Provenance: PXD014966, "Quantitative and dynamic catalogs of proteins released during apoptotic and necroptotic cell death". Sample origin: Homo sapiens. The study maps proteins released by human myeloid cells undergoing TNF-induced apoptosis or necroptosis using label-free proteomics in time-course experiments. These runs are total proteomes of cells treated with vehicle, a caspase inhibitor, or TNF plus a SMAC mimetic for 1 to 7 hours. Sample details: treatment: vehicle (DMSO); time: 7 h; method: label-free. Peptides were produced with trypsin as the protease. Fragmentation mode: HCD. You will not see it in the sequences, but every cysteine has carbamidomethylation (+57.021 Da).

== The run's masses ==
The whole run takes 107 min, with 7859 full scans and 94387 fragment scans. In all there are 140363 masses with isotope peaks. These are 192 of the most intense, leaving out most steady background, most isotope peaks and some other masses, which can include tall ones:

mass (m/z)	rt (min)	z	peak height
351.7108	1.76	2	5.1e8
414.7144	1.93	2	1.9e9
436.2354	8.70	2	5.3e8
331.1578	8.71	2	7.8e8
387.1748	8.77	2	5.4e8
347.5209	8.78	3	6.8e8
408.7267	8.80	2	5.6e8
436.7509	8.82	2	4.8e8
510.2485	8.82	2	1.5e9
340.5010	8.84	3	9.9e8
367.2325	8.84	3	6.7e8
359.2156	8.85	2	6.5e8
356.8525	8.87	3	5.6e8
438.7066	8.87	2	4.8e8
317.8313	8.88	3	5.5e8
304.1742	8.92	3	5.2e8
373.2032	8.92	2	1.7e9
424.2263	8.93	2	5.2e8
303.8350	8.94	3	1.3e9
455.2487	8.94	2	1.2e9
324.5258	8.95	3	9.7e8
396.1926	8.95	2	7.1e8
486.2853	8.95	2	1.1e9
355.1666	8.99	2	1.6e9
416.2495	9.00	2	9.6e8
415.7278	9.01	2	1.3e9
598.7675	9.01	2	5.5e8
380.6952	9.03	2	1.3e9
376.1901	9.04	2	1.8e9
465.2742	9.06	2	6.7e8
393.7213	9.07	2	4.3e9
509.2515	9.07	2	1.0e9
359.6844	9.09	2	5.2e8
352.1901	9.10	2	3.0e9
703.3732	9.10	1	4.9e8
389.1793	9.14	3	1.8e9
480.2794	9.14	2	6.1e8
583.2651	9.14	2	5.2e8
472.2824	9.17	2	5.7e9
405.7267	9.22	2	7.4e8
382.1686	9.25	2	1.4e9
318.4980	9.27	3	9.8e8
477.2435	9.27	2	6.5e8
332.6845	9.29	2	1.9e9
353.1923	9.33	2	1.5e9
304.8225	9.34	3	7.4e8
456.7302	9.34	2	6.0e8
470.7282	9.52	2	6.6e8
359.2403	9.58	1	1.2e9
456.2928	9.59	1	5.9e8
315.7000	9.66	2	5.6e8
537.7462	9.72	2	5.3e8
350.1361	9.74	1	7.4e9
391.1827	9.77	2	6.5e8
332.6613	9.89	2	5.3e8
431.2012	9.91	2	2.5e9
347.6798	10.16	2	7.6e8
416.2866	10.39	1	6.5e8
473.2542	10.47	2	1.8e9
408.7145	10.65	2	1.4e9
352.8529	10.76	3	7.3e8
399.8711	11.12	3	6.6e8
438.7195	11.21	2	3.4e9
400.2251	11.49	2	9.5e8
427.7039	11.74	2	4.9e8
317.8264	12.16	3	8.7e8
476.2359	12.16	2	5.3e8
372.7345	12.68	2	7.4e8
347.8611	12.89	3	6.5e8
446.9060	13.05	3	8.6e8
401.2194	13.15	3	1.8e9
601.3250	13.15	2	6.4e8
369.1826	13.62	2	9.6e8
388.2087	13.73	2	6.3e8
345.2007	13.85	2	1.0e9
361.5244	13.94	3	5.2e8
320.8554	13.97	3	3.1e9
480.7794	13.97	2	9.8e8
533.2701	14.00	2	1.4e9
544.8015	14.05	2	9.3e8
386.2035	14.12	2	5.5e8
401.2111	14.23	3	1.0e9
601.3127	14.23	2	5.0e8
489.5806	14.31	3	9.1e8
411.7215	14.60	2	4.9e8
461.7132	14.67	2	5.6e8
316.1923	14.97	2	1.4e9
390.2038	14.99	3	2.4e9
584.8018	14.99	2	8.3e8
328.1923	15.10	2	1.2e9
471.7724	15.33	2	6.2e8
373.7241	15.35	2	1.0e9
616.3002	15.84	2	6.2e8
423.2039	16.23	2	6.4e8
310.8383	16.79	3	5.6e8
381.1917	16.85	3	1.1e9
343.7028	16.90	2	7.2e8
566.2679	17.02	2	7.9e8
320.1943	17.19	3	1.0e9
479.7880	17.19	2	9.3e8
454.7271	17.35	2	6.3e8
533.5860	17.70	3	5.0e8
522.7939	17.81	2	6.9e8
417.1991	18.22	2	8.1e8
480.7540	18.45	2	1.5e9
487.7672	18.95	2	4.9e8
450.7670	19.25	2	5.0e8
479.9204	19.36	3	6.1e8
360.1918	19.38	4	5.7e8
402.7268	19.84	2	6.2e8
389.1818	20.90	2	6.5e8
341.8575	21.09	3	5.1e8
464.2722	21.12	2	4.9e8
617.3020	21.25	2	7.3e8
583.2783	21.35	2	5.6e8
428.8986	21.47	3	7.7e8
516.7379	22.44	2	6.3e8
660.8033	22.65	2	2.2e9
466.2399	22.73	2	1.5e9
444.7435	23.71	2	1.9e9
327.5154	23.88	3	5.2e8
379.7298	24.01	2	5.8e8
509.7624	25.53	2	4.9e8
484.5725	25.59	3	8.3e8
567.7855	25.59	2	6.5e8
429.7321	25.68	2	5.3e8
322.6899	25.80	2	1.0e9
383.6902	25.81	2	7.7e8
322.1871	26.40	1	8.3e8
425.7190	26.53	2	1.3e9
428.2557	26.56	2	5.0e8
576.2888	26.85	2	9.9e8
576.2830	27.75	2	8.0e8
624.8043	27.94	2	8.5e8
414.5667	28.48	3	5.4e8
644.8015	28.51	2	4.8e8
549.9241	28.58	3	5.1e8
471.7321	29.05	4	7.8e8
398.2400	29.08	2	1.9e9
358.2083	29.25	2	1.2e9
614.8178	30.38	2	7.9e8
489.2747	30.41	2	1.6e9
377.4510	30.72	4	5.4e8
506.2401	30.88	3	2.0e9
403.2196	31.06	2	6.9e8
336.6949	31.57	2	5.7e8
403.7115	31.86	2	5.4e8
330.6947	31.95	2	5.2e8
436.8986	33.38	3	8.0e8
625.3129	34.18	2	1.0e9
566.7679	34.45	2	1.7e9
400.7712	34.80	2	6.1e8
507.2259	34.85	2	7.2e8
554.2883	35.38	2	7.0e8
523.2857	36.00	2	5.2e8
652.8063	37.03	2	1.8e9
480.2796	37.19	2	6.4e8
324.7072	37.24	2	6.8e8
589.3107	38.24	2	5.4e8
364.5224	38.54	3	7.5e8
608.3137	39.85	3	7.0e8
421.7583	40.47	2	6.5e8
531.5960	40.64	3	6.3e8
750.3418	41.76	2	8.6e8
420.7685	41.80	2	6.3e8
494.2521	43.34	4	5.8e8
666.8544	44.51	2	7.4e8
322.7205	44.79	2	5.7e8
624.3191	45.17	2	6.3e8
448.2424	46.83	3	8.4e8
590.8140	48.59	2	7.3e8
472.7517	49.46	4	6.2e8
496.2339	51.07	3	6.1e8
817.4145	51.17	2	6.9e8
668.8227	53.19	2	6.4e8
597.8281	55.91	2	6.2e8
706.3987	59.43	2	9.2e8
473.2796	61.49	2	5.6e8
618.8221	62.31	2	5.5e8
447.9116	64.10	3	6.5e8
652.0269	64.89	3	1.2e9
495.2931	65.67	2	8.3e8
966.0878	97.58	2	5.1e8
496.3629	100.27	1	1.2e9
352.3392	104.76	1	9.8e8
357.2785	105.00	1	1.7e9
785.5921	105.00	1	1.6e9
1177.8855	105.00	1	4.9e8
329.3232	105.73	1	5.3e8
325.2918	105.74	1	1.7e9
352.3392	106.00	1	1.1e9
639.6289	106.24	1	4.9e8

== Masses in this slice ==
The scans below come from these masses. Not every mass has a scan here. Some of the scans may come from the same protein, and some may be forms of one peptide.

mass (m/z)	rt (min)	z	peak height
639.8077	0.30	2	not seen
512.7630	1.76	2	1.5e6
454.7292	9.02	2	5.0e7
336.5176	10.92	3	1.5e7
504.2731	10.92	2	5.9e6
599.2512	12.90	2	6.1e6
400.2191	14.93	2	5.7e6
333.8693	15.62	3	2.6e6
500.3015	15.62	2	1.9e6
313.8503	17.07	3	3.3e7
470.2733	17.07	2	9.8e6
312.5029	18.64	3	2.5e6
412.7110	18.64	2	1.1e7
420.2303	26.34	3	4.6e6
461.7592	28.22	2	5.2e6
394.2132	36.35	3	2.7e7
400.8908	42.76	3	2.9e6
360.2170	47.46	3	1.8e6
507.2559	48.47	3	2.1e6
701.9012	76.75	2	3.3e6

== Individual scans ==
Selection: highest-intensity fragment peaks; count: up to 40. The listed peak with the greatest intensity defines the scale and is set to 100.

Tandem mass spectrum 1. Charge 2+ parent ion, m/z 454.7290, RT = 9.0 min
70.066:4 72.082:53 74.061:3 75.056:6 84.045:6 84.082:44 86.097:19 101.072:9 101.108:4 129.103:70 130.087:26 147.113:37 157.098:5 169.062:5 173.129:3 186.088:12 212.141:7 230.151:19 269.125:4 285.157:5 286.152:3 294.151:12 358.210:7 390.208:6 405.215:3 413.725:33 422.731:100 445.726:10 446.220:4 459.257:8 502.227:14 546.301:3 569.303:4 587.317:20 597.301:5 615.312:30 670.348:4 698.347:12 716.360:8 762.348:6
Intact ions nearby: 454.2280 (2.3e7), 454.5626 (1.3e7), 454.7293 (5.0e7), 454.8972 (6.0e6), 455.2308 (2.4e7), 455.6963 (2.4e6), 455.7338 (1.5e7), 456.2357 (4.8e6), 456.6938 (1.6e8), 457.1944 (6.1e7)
Fragment matches:
- y1, 147.113
- y2, 294.151
- y6++, 390.208
- b2, 286.152
- b4, 502.227
- b5, 615.312
- b6, 762.348
- y1-H2O, 129.103
- y1-NH3, 130.087
- y2-CH4SO, 230.151
- y6-CH4SO++, 358.210
- b2-NH3, 269.125
- b5-H2O, 597.301
- b6-CH4SO, 698.347
- a5, 587.317
- prec-CH4SO++, 422.731
- prec-H2O++, 445.726
- prec-NH3++, 446.220
- imm E-H2O, 84.045
- imm K-NH3, 84.082
- imm L/I, 86.097
- imm K, 101.108
ID: ERESIM(ox)K
How sure: confident, 99%
Next best: none found
Source protein: Eukaryotic initiation factor 4A-III (EIF4A3, P38919)

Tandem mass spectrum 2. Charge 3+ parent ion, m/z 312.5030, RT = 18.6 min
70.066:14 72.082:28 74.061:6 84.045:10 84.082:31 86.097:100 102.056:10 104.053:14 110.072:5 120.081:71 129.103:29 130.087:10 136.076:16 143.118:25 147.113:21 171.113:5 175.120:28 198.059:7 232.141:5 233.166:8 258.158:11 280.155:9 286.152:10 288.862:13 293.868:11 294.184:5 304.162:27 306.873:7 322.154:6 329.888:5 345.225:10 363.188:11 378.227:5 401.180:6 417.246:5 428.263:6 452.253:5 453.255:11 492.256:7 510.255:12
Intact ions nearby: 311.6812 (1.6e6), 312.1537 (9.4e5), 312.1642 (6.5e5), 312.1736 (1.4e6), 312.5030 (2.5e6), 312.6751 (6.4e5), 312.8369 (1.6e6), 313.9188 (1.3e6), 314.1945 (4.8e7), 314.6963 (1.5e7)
Fragment matches:
- y1, 175.120
- y2, 304.162
- y3, 417.246
- y2-H2O, 286.152
- y5-NH3++, 322.154
- b2-H2O, 258.158
- imm E-H2O, 84.045
- imm K-NH3, 84.082
- imm L/I, 86.097
- imm E, 102.056
- imm F, 120.081
ID: FKNELER
How sure: probable, 90%
Next best: none found
Source protein: Eukaryotic translation initiation factor 2 subunit 3 (EIF2S3, P41091) (or a close relative)

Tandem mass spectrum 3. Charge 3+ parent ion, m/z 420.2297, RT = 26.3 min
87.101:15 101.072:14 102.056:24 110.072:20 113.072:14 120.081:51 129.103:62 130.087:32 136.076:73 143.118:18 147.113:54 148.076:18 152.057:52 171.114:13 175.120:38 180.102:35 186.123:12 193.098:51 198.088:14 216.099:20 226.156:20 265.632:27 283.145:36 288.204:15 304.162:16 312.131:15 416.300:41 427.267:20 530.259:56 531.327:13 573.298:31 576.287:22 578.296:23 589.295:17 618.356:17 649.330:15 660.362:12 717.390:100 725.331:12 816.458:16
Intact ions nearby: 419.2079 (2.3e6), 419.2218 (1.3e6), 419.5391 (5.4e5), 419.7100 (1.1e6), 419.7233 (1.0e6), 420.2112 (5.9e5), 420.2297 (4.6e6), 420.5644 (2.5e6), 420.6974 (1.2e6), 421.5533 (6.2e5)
Fragment matches:
- y1, 147.113
- y3, 416.300
- y4, 531.327
- y5, 660.362
- y6, 717.390
- y7, 816.458
- y11++, 573.298
- b2, 171.114
- y1-H2O, 129.103
- y1-NH3, 130.087
- a2, 143.118
- int GGT-H2O, 198.088
- int GGT, 216.099
- imm E, 102.056
ID: IGGTNVGEDIRK
How sure: confident, 99%
Next best: none found
Source protein: Eukaryotic initiation factor 4A-III (EIF4A3, P38919)

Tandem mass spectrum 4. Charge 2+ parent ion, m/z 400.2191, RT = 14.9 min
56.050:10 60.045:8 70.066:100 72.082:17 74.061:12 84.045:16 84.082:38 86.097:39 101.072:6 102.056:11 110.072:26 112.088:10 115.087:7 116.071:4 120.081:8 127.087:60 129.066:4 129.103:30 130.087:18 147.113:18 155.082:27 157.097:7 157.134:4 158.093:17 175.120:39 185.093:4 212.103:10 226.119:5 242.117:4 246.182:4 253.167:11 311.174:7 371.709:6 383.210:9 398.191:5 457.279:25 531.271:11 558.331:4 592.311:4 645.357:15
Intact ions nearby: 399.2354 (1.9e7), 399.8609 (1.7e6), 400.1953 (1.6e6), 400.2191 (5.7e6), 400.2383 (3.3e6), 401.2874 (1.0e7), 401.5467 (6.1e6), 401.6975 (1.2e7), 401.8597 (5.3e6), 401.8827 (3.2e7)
Fragment matches:
- y1, 147.113
- y2, 246.182
- y4, 457.279
- y5, 558.331
- y6, 645.357
- y7++, 371.709
- b2, 155.082
- b3, 242.117
- y1-H2O, 129.103
- y1-NH3, 130.087
- a2, 127.087
- int PS-CO, 157.097
- int PS, 185.093
- int PN, 212.103
- int PNV, 311.174
- imm S, 60.045
- imm P, 70.066
- imm V, 72.082
- imm T, 74.061
- imm K-NH3, 84.082
ID: GPSTPNVK
How sure: confident, 99%
Next best: none found
Source protein: a variant or close relative of Ubiquitin carboxyl-terminal hydrolase 15 (USP15, Q9Y4E8)

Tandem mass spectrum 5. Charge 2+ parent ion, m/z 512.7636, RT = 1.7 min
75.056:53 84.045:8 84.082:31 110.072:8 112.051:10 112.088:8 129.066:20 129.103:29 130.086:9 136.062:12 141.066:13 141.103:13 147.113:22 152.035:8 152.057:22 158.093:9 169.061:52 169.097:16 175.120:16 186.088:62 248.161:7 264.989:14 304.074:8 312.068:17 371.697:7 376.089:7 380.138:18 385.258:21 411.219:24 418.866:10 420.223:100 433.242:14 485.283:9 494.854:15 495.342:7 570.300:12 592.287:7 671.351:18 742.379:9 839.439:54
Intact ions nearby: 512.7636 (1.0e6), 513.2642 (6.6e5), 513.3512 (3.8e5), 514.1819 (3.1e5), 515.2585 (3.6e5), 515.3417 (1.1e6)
Fragment matches:
- y1, 147.113
- y2, 248.161
- y4, 433.242
- y5, 570.300
- y6, 671.351
- y7, 742.379
- y7++, 371.697
- y8, 839.439
- y8++, 420.223
- b2, 186.088
- b6, 592.287
- y1-H2O, 129.103
- y1-NH3, 130.086
- y8-H2O++, 411.219
- b2-NH3, 169.061
- a2, 158.093
- int PA-CO, 141.103
- int PA, 169.097
- imm Q-NH3, 84.045
- imm K-NH3, 84.082
- imm H, 110.072
ID: GQPATHGQTK
How sure: confident, 99%
Next best: none found
Source protein: Large ribosomal subunit protein uL3m (MRPL3, P09001)

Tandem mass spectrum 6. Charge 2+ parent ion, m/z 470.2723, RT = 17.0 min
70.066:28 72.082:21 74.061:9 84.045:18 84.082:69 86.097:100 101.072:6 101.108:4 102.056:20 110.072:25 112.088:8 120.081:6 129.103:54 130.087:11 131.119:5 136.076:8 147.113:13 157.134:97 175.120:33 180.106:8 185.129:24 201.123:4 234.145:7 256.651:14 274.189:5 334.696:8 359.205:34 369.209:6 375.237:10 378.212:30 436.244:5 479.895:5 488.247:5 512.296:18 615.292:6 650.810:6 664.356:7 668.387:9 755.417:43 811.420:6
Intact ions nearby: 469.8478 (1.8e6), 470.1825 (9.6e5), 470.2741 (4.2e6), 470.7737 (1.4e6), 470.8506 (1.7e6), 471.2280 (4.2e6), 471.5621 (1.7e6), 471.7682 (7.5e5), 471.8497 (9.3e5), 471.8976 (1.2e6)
Fragment matches:
- y1, 175.120
- y2, 274.189
- y3, 375.237
- y4, 512.296
- y4++, 256.651
- y6, 668.387
- y6++, 334.696
- y7, 755.417
- y7++, 378.212
- b2, 185.129
- y7-H2O++, 369.209
- a2, 157.134
- int IS, 201.123
- imm V, 72.082
- imm T, 74.061
- imm L/I, 86.097
- imm H, 110.072
- imm R-NH3, 112.088
ID: AISGVHTVR
How sure: confident, 99%
Next best: none found
Source protein: Eukaryotic translation initiation factor 2 subunit 3 (EIF2S3, P41091) (or a close relative)

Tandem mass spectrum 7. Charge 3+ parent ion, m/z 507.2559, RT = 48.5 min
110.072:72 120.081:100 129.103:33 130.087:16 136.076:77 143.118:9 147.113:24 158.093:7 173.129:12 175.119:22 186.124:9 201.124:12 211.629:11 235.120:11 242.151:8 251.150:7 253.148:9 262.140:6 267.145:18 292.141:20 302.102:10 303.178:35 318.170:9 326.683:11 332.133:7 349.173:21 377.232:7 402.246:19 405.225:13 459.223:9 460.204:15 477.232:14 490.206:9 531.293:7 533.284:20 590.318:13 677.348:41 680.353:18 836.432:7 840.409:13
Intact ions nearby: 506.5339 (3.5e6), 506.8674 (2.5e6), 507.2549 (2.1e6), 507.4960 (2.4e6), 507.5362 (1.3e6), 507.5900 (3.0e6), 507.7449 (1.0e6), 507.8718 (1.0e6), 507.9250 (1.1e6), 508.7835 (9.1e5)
Fragment matches:
- y1, 147.113
- y2, 262.140
- y3, 349.173
- y4, 477.232
- y5, 590.318
- y6, 677.348
- y7, 840.409
- b3, 292.141
- b4, 405.225
- b5, 533.284
- b5++, 267.145
- b6, 680.353
- y1-H2O, 129.103
- y1-NH3, 130.087
- y4-H2O, 459.223
- y4-NH3, 460.204
- a4, 377.232
- int SL-CO, 173.129
- int SL, 201.124
- int LQ, 242.151
- int HL, 251.150
- imm H, 110.072
- imm F, 120.081
- imm Y, 136.076
ID: PGHLQFYSLQSDK
How sure: confident, 99%
Next best: none found
Source protein: WD repeat-containing protein 75 (WDR75, Q8IWA0)

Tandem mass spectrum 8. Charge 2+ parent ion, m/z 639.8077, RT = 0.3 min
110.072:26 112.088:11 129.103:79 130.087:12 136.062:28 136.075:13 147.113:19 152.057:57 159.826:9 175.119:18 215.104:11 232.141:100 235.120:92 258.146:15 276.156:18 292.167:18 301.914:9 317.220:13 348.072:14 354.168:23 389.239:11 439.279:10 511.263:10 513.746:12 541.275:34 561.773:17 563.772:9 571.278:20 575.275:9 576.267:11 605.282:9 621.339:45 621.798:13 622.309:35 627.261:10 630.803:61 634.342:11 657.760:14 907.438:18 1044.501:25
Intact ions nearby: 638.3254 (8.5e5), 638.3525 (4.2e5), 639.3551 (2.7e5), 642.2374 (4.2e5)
Fragment matches:
- y1, 147.113
- y2, 276.156
- y5, 634.342
- y8, 907.438
- y9, 1044.501
- y10++, 571.278
- b2, 235.120
- y1-H2O, 129.103
- y1-NH3, 130.087
- y2-H2O, 258.146
- y9-H2O++, 513.746
- b3-H2O, 354.168
- b6-H2O, 627.261
- prec-H2O++, 630.803
- imm H, 110.072
ID: HPHTGDTKEEK
How sure: confident, 99%
Next best: none found
Source protein: Death-associated protein 1 (DAP, P51397)

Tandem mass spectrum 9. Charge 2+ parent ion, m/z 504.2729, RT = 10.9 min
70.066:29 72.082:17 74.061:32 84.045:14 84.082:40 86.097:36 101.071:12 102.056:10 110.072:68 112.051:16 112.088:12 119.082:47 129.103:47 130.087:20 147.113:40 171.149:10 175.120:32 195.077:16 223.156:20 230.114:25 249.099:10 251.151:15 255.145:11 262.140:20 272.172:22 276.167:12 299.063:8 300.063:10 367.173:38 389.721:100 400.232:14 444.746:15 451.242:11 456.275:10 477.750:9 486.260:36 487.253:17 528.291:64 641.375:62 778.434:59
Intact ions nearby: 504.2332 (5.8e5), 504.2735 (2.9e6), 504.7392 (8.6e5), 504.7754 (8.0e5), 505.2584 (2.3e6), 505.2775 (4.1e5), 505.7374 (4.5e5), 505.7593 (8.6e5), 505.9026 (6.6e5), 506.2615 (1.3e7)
Fragment matches:
- y1, 175.120
- y2, 272.172
- y3, 400.232
- y4, 528.291
- y5, 641.375
- y6, 778.434
- y6++, 389.721
- b2, 230.114
- b3, 367.173
- y2-NH3, 255.145
- a1, 74.061
- int HI-CO, 223.156
- int HI, 251.151
- imm P, 70.066
- imm Q-NH3, 84.045
- imm L/I, 86.097
- imm Q, 101.071
- imm H, 110.072
- imm R-NH3, 112.088
ID: TQHIQQPR
How sure: confident, 99%
Next best: none found
Source protein: Death-associated protein 1 (DAP, P51397)

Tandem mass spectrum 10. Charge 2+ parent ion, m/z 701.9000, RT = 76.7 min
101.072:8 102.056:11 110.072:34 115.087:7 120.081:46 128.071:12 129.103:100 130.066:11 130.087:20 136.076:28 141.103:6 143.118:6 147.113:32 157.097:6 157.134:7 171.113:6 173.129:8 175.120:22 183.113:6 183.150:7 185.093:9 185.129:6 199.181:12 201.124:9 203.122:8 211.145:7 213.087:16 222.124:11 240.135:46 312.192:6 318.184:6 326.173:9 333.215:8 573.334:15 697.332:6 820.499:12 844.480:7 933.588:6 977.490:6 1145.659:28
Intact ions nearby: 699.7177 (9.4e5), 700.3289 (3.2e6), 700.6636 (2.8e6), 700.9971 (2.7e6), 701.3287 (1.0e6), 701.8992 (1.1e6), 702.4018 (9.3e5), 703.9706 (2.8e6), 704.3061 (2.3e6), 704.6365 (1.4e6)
Fragment matches:
- y1, 147.113
- y3, 333.215
- y7, 820.499
- y8, 933.588
- y10, 1145.659
- y10++, 573.334
- y1-H2O, 129.103
- y1-NH3, 130.087
- b2-H2O, 240.135
- a1, 102.056
- int PDI, 326.173
- imm Q, 101.072
- imm F, 120.081
ID: EKPDIFQLVSVK
How sure: probable, 90%
Next best: none found
Source protein: WD repeat-containing protein 75 (WDR75, Q8IWA0)

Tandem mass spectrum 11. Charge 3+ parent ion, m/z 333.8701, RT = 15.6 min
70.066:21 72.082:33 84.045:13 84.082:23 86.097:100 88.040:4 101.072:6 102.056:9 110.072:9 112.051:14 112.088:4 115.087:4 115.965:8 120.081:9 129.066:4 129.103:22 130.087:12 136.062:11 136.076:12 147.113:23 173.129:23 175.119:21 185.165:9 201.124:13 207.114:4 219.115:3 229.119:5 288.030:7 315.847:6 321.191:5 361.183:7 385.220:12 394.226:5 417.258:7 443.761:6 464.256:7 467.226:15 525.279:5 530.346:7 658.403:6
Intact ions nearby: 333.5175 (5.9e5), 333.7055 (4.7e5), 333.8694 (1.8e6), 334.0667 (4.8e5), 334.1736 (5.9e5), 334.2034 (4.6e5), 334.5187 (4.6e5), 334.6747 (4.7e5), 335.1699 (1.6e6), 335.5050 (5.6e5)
Fragment matches:
- y1, 147.113
- y3, 417.258
- y4, 530.346
- y5, 658.403
- y6++, 394.226
- y7++, 443.761
- y1-H2O, 129.103
- y1-NH3, 130.087
- y5-NH3++, 321.191
- y6-H2O++, 385.220
- a2, 185.165
- int VE-CO, 201.124
- int VE, 229.119
- imm V, 72.082
- imm E-H2O, 84.045
- imm K-NH3, 84.082
- imm L/I, 86.097
- imm Q, 101.072
- imm E, 102.056
- imm R-NH3, 112.088
ID: IVEQINRK
How sure: confident, 99%
Next best: none found
Source protein: Fermitin family homolog 3 (FERMT3, Q86UX7)

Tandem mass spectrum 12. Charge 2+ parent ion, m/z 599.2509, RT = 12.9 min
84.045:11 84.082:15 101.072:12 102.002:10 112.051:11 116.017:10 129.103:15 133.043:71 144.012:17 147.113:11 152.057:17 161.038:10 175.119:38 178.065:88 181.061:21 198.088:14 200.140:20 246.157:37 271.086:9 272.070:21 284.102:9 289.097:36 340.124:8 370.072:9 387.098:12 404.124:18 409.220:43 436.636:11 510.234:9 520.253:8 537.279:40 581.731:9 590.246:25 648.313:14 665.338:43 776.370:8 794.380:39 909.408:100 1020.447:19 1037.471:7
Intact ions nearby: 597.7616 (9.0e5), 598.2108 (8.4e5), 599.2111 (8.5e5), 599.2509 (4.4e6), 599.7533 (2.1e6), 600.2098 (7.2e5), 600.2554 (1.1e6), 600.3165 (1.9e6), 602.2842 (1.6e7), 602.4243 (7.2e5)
Fragment matches:
- y1, 175.119
- y2, 246.157
- y3, 409.220
- y4, 537.279
- y5, 665.338
- y6, 794.380
- y7, 909.408
- y8, 1037.471
- b2, 289.097
- b3, 404.124
- y4-NH3, 520.253
- y5-NH3, 648.313
- y6-H2O, 776.370
- y8-NH3, 1020.447
- y8-H2O++, 510.234
- b2-H2O, 271.086
- b2-NH3, 272.070
- b3-NH3, 387.098
- a1, 133.043
- prec-H2O++, 590.246
- imm E-H2O, 84.045
- imm Q, 101.072
ID: CQDEQQYAR
How sure: confident, 99%
Next best: none found
Source protein: Fermitin family homolog 3 (FERMT3, Q86UX7)

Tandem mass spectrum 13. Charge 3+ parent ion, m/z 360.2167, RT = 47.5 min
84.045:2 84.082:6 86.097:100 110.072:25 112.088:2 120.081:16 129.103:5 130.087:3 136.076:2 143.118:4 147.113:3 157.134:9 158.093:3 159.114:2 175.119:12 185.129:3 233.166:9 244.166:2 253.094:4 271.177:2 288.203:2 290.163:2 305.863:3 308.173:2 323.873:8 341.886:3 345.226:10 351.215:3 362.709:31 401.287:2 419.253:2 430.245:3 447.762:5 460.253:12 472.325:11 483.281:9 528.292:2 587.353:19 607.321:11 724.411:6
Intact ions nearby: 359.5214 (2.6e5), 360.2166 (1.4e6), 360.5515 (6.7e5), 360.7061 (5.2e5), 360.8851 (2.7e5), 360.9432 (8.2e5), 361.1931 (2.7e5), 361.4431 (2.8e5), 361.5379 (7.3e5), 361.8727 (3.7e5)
Fragment matches:
- y1, 175.119
- y2, 288.203
- y3, 401.287
- y4, 472.325
- y5, 587.353
- y6, 724.411
- y6++, 362.709
- y7++, 419.253
- y8++, 447.762
- y9++, 483.281
- b2, 185.129
- b6, 607.321
- y1-NH3, 158.093
- y2-NH3, 271.177
- a2, 157.134
- int HD, 253.094
- int GLH, 308.173
- imm L/I, 86.097
- imm H, 110.072
- imm R-NH3, 112.088
ID: LAGLHDAILR
How sure: confident, 99%
Next best: none found
Source protein: Iron-sulfur clusters transporter ABCB7, mitochondrial (ABCB7, O75027)

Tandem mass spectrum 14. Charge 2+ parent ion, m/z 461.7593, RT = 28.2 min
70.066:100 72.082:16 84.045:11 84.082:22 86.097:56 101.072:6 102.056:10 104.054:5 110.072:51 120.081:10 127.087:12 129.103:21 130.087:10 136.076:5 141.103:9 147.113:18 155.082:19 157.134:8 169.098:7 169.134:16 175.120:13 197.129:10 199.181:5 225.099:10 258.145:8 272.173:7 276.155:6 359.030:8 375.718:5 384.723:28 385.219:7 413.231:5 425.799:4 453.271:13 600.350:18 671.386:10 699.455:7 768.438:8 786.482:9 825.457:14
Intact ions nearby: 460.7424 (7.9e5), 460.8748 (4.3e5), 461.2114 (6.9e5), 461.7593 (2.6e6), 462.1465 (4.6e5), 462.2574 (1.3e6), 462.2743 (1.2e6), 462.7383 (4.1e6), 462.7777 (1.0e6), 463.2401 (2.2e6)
Fragment matches:
- y1, 175.120
- y2, 272.173
- y5, 600.350
- y6, 671.386
- y7, 768.438
- y7++, 384.723
- y8, 825.457
- y8++, 413.231
- b2, 155.082
- y7-H2O++, 375.718
- a2, 127.087
- int PA-CO, 141.103
- int PA, 169.098
- imm P, 70.066
- imm Q-NH3, 84.045
- imm L/I, 86.097
- imm Q, 101.072
ID: PGPASQLPR
How sure: confident, 99%
Next best: none found
Source protein: 28S rRNA (cytosine-C(5))-methyltransferase (NSUN5, Q96P11)

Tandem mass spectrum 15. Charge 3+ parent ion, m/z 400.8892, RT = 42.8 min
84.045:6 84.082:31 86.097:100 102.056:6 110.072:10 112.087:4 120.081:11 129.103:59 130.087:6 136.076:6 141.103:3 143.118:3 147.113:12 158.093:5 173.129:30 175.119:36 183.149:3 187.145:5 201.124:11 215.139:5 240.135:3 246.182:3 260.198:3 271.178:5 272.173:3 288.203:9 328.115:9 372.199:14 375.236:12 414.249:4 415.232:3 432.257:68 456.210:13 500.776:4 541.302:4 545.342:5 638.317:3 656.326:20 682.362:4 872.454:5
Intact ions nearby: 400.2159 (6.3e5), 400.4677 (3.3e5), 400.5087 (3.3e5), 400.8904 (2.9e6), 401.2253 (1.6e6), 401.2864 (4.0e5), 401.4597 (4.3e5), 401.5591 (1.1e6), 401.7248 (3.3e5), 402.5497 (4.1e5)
Fragment matches:
- y1, 175.119
- y2, 288.203
- y3, 375.236
- y4, 432.257
- y5, 545.342
- y8, 872.454
- y9++, 500.776
- b2, 201.124
- b5, 541.302
- b6, 656.326
- y1-NH3, 158.093
- y2-NH3, 271.178
- y4-H2O, 414.249
- y4-NH3, 415.232
- b6-H2O, 638.317
- a2, 173.129
- int PDD, 328.115
- int KPDD, 456.210
- imm K-NH3, 84.082
- imm L/I, 86.097
- imm R-NH3, 112.087
ID: SLKPDDLGSLR
How sure: confident, 99%
Next best: none found
Source protein: Ras GTPase-activating protein 3 (RASA3, Q14644)

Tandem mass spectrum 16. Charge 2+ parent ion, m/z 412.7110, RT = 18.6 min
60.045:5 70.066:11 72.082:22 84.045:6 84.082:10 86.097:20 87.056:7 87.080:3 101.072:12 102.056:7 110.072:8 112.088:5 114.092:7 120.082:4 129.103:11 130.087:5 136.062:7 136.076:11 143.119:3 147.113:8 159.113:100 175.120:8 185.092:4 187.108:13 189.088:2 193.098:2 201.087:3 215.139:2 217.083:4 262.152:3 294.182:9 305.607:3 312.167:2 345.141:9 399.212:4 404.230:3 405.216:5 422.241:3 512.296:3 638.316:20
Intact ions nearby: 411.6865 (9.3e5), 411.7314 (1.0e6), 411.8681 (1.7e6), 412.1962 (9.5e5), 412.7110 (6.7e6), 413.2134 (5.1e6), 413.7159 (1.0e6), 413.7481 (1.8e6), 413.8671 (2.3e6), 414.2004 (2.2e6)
Fragment matches:
- y1, 147.113
- y2, 294.182
- y3, 422.241
- y5, 638.316
- b2, 187.108
- y1-H2O, 129.103
- y1-NH3, 130.087
- y3-H2O, 404.230
- y3-NH3, 405.216
- a1, 60.045
- a2, 159.113
- int SE-CO, 189.088
- int SE, 217.083
- int SEQ, 345.141
- imm V, 72.082
- imm E-H2O, 84.045
- imm K-NH3, 84.082
- imm Q, 101.072
- imm E, 102.056
- imm F, 120.082
ID: SVSEQFK
How sure: probable, 95%
Next best: none found
Source protein: ATPase GET3 (GET3, O43681)

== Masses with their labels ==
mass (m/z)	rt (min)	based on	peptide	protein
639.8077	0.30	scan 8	HPHTGDTKEEK	DAP
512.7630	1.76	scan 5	GQPATHGQTK	MRPL3
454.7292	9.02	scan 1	ERESIM(ox)K	EIF4A3
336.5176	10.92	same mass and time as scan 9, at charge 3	TQHIQQPR	DAP
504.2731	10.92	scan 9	TQHIQQPR	DAP
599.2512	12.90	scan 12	CQDEQQYAR	FERMT3
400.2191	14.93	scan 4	GPSTPNVK	a variant or close relative of USP15
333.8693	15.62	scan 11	IVEQINRK	FERMT3
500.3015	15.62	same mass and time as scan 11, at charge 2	IVEQINRK	FERMT3
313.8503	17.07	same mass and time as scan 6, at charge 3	AISGVHTVR	EIF2S3 (or a close relative)
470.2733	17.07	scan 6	AISGVHTVR	EIF2S3 (or a close relative)
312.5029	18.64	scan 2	FKNELER	EIF2S3 (or a close relative)
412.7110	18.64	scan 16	SVSEQFK	GET3
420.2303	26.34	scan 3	IGGTNVGEDIRK	EIF4A3
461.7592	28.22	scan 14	PGPASQLPR	NSUN5
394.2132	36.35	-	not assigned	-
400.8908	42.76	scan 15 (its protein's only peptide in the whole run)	SLKPDDLGSLR	RASA3 (rests on one peptide)
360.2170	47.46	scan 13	LAGLHDAILR	ABCB7
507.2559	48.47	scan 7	PGHLQFYSLQSDK	WDR75
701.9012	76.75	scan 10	EKPDIFQLVSVK	WDR75

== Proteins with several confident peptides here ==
- Scans 1 and 3: 2 peptides of Eukaryotic initiation factor 4A-III (EIF4A3, P38919). These scans cover residues 141-152 and 315-321 of its 411 residues.
- Scans 2 and 6: 2 peptides of Eukaryotic translation initiation factor 2 subunit 3 (EIF2S3, P41091). These scans cover residues 60-75 of its 472 residues. Each could also come from a close relative.
- Scans 7 and 10: 2 peptides of WD repeat-containing protein 75 (WDR75, Q8IWA0). These scans cover residues 122-133 and 355-367 of its 830 residues.
- Scans 8 and 9: 2 peptides of Death-associated protein 1 (DAP, P51397). These scans cover residues 30-40 and 94-101 of its 102 residues.
- Scans 11 and 12: 2 peptides of Fermitin family homolog 3 (FERMT3, Q86UX7). These scans cover residues 49-56 and 439-447 of its 667 residues.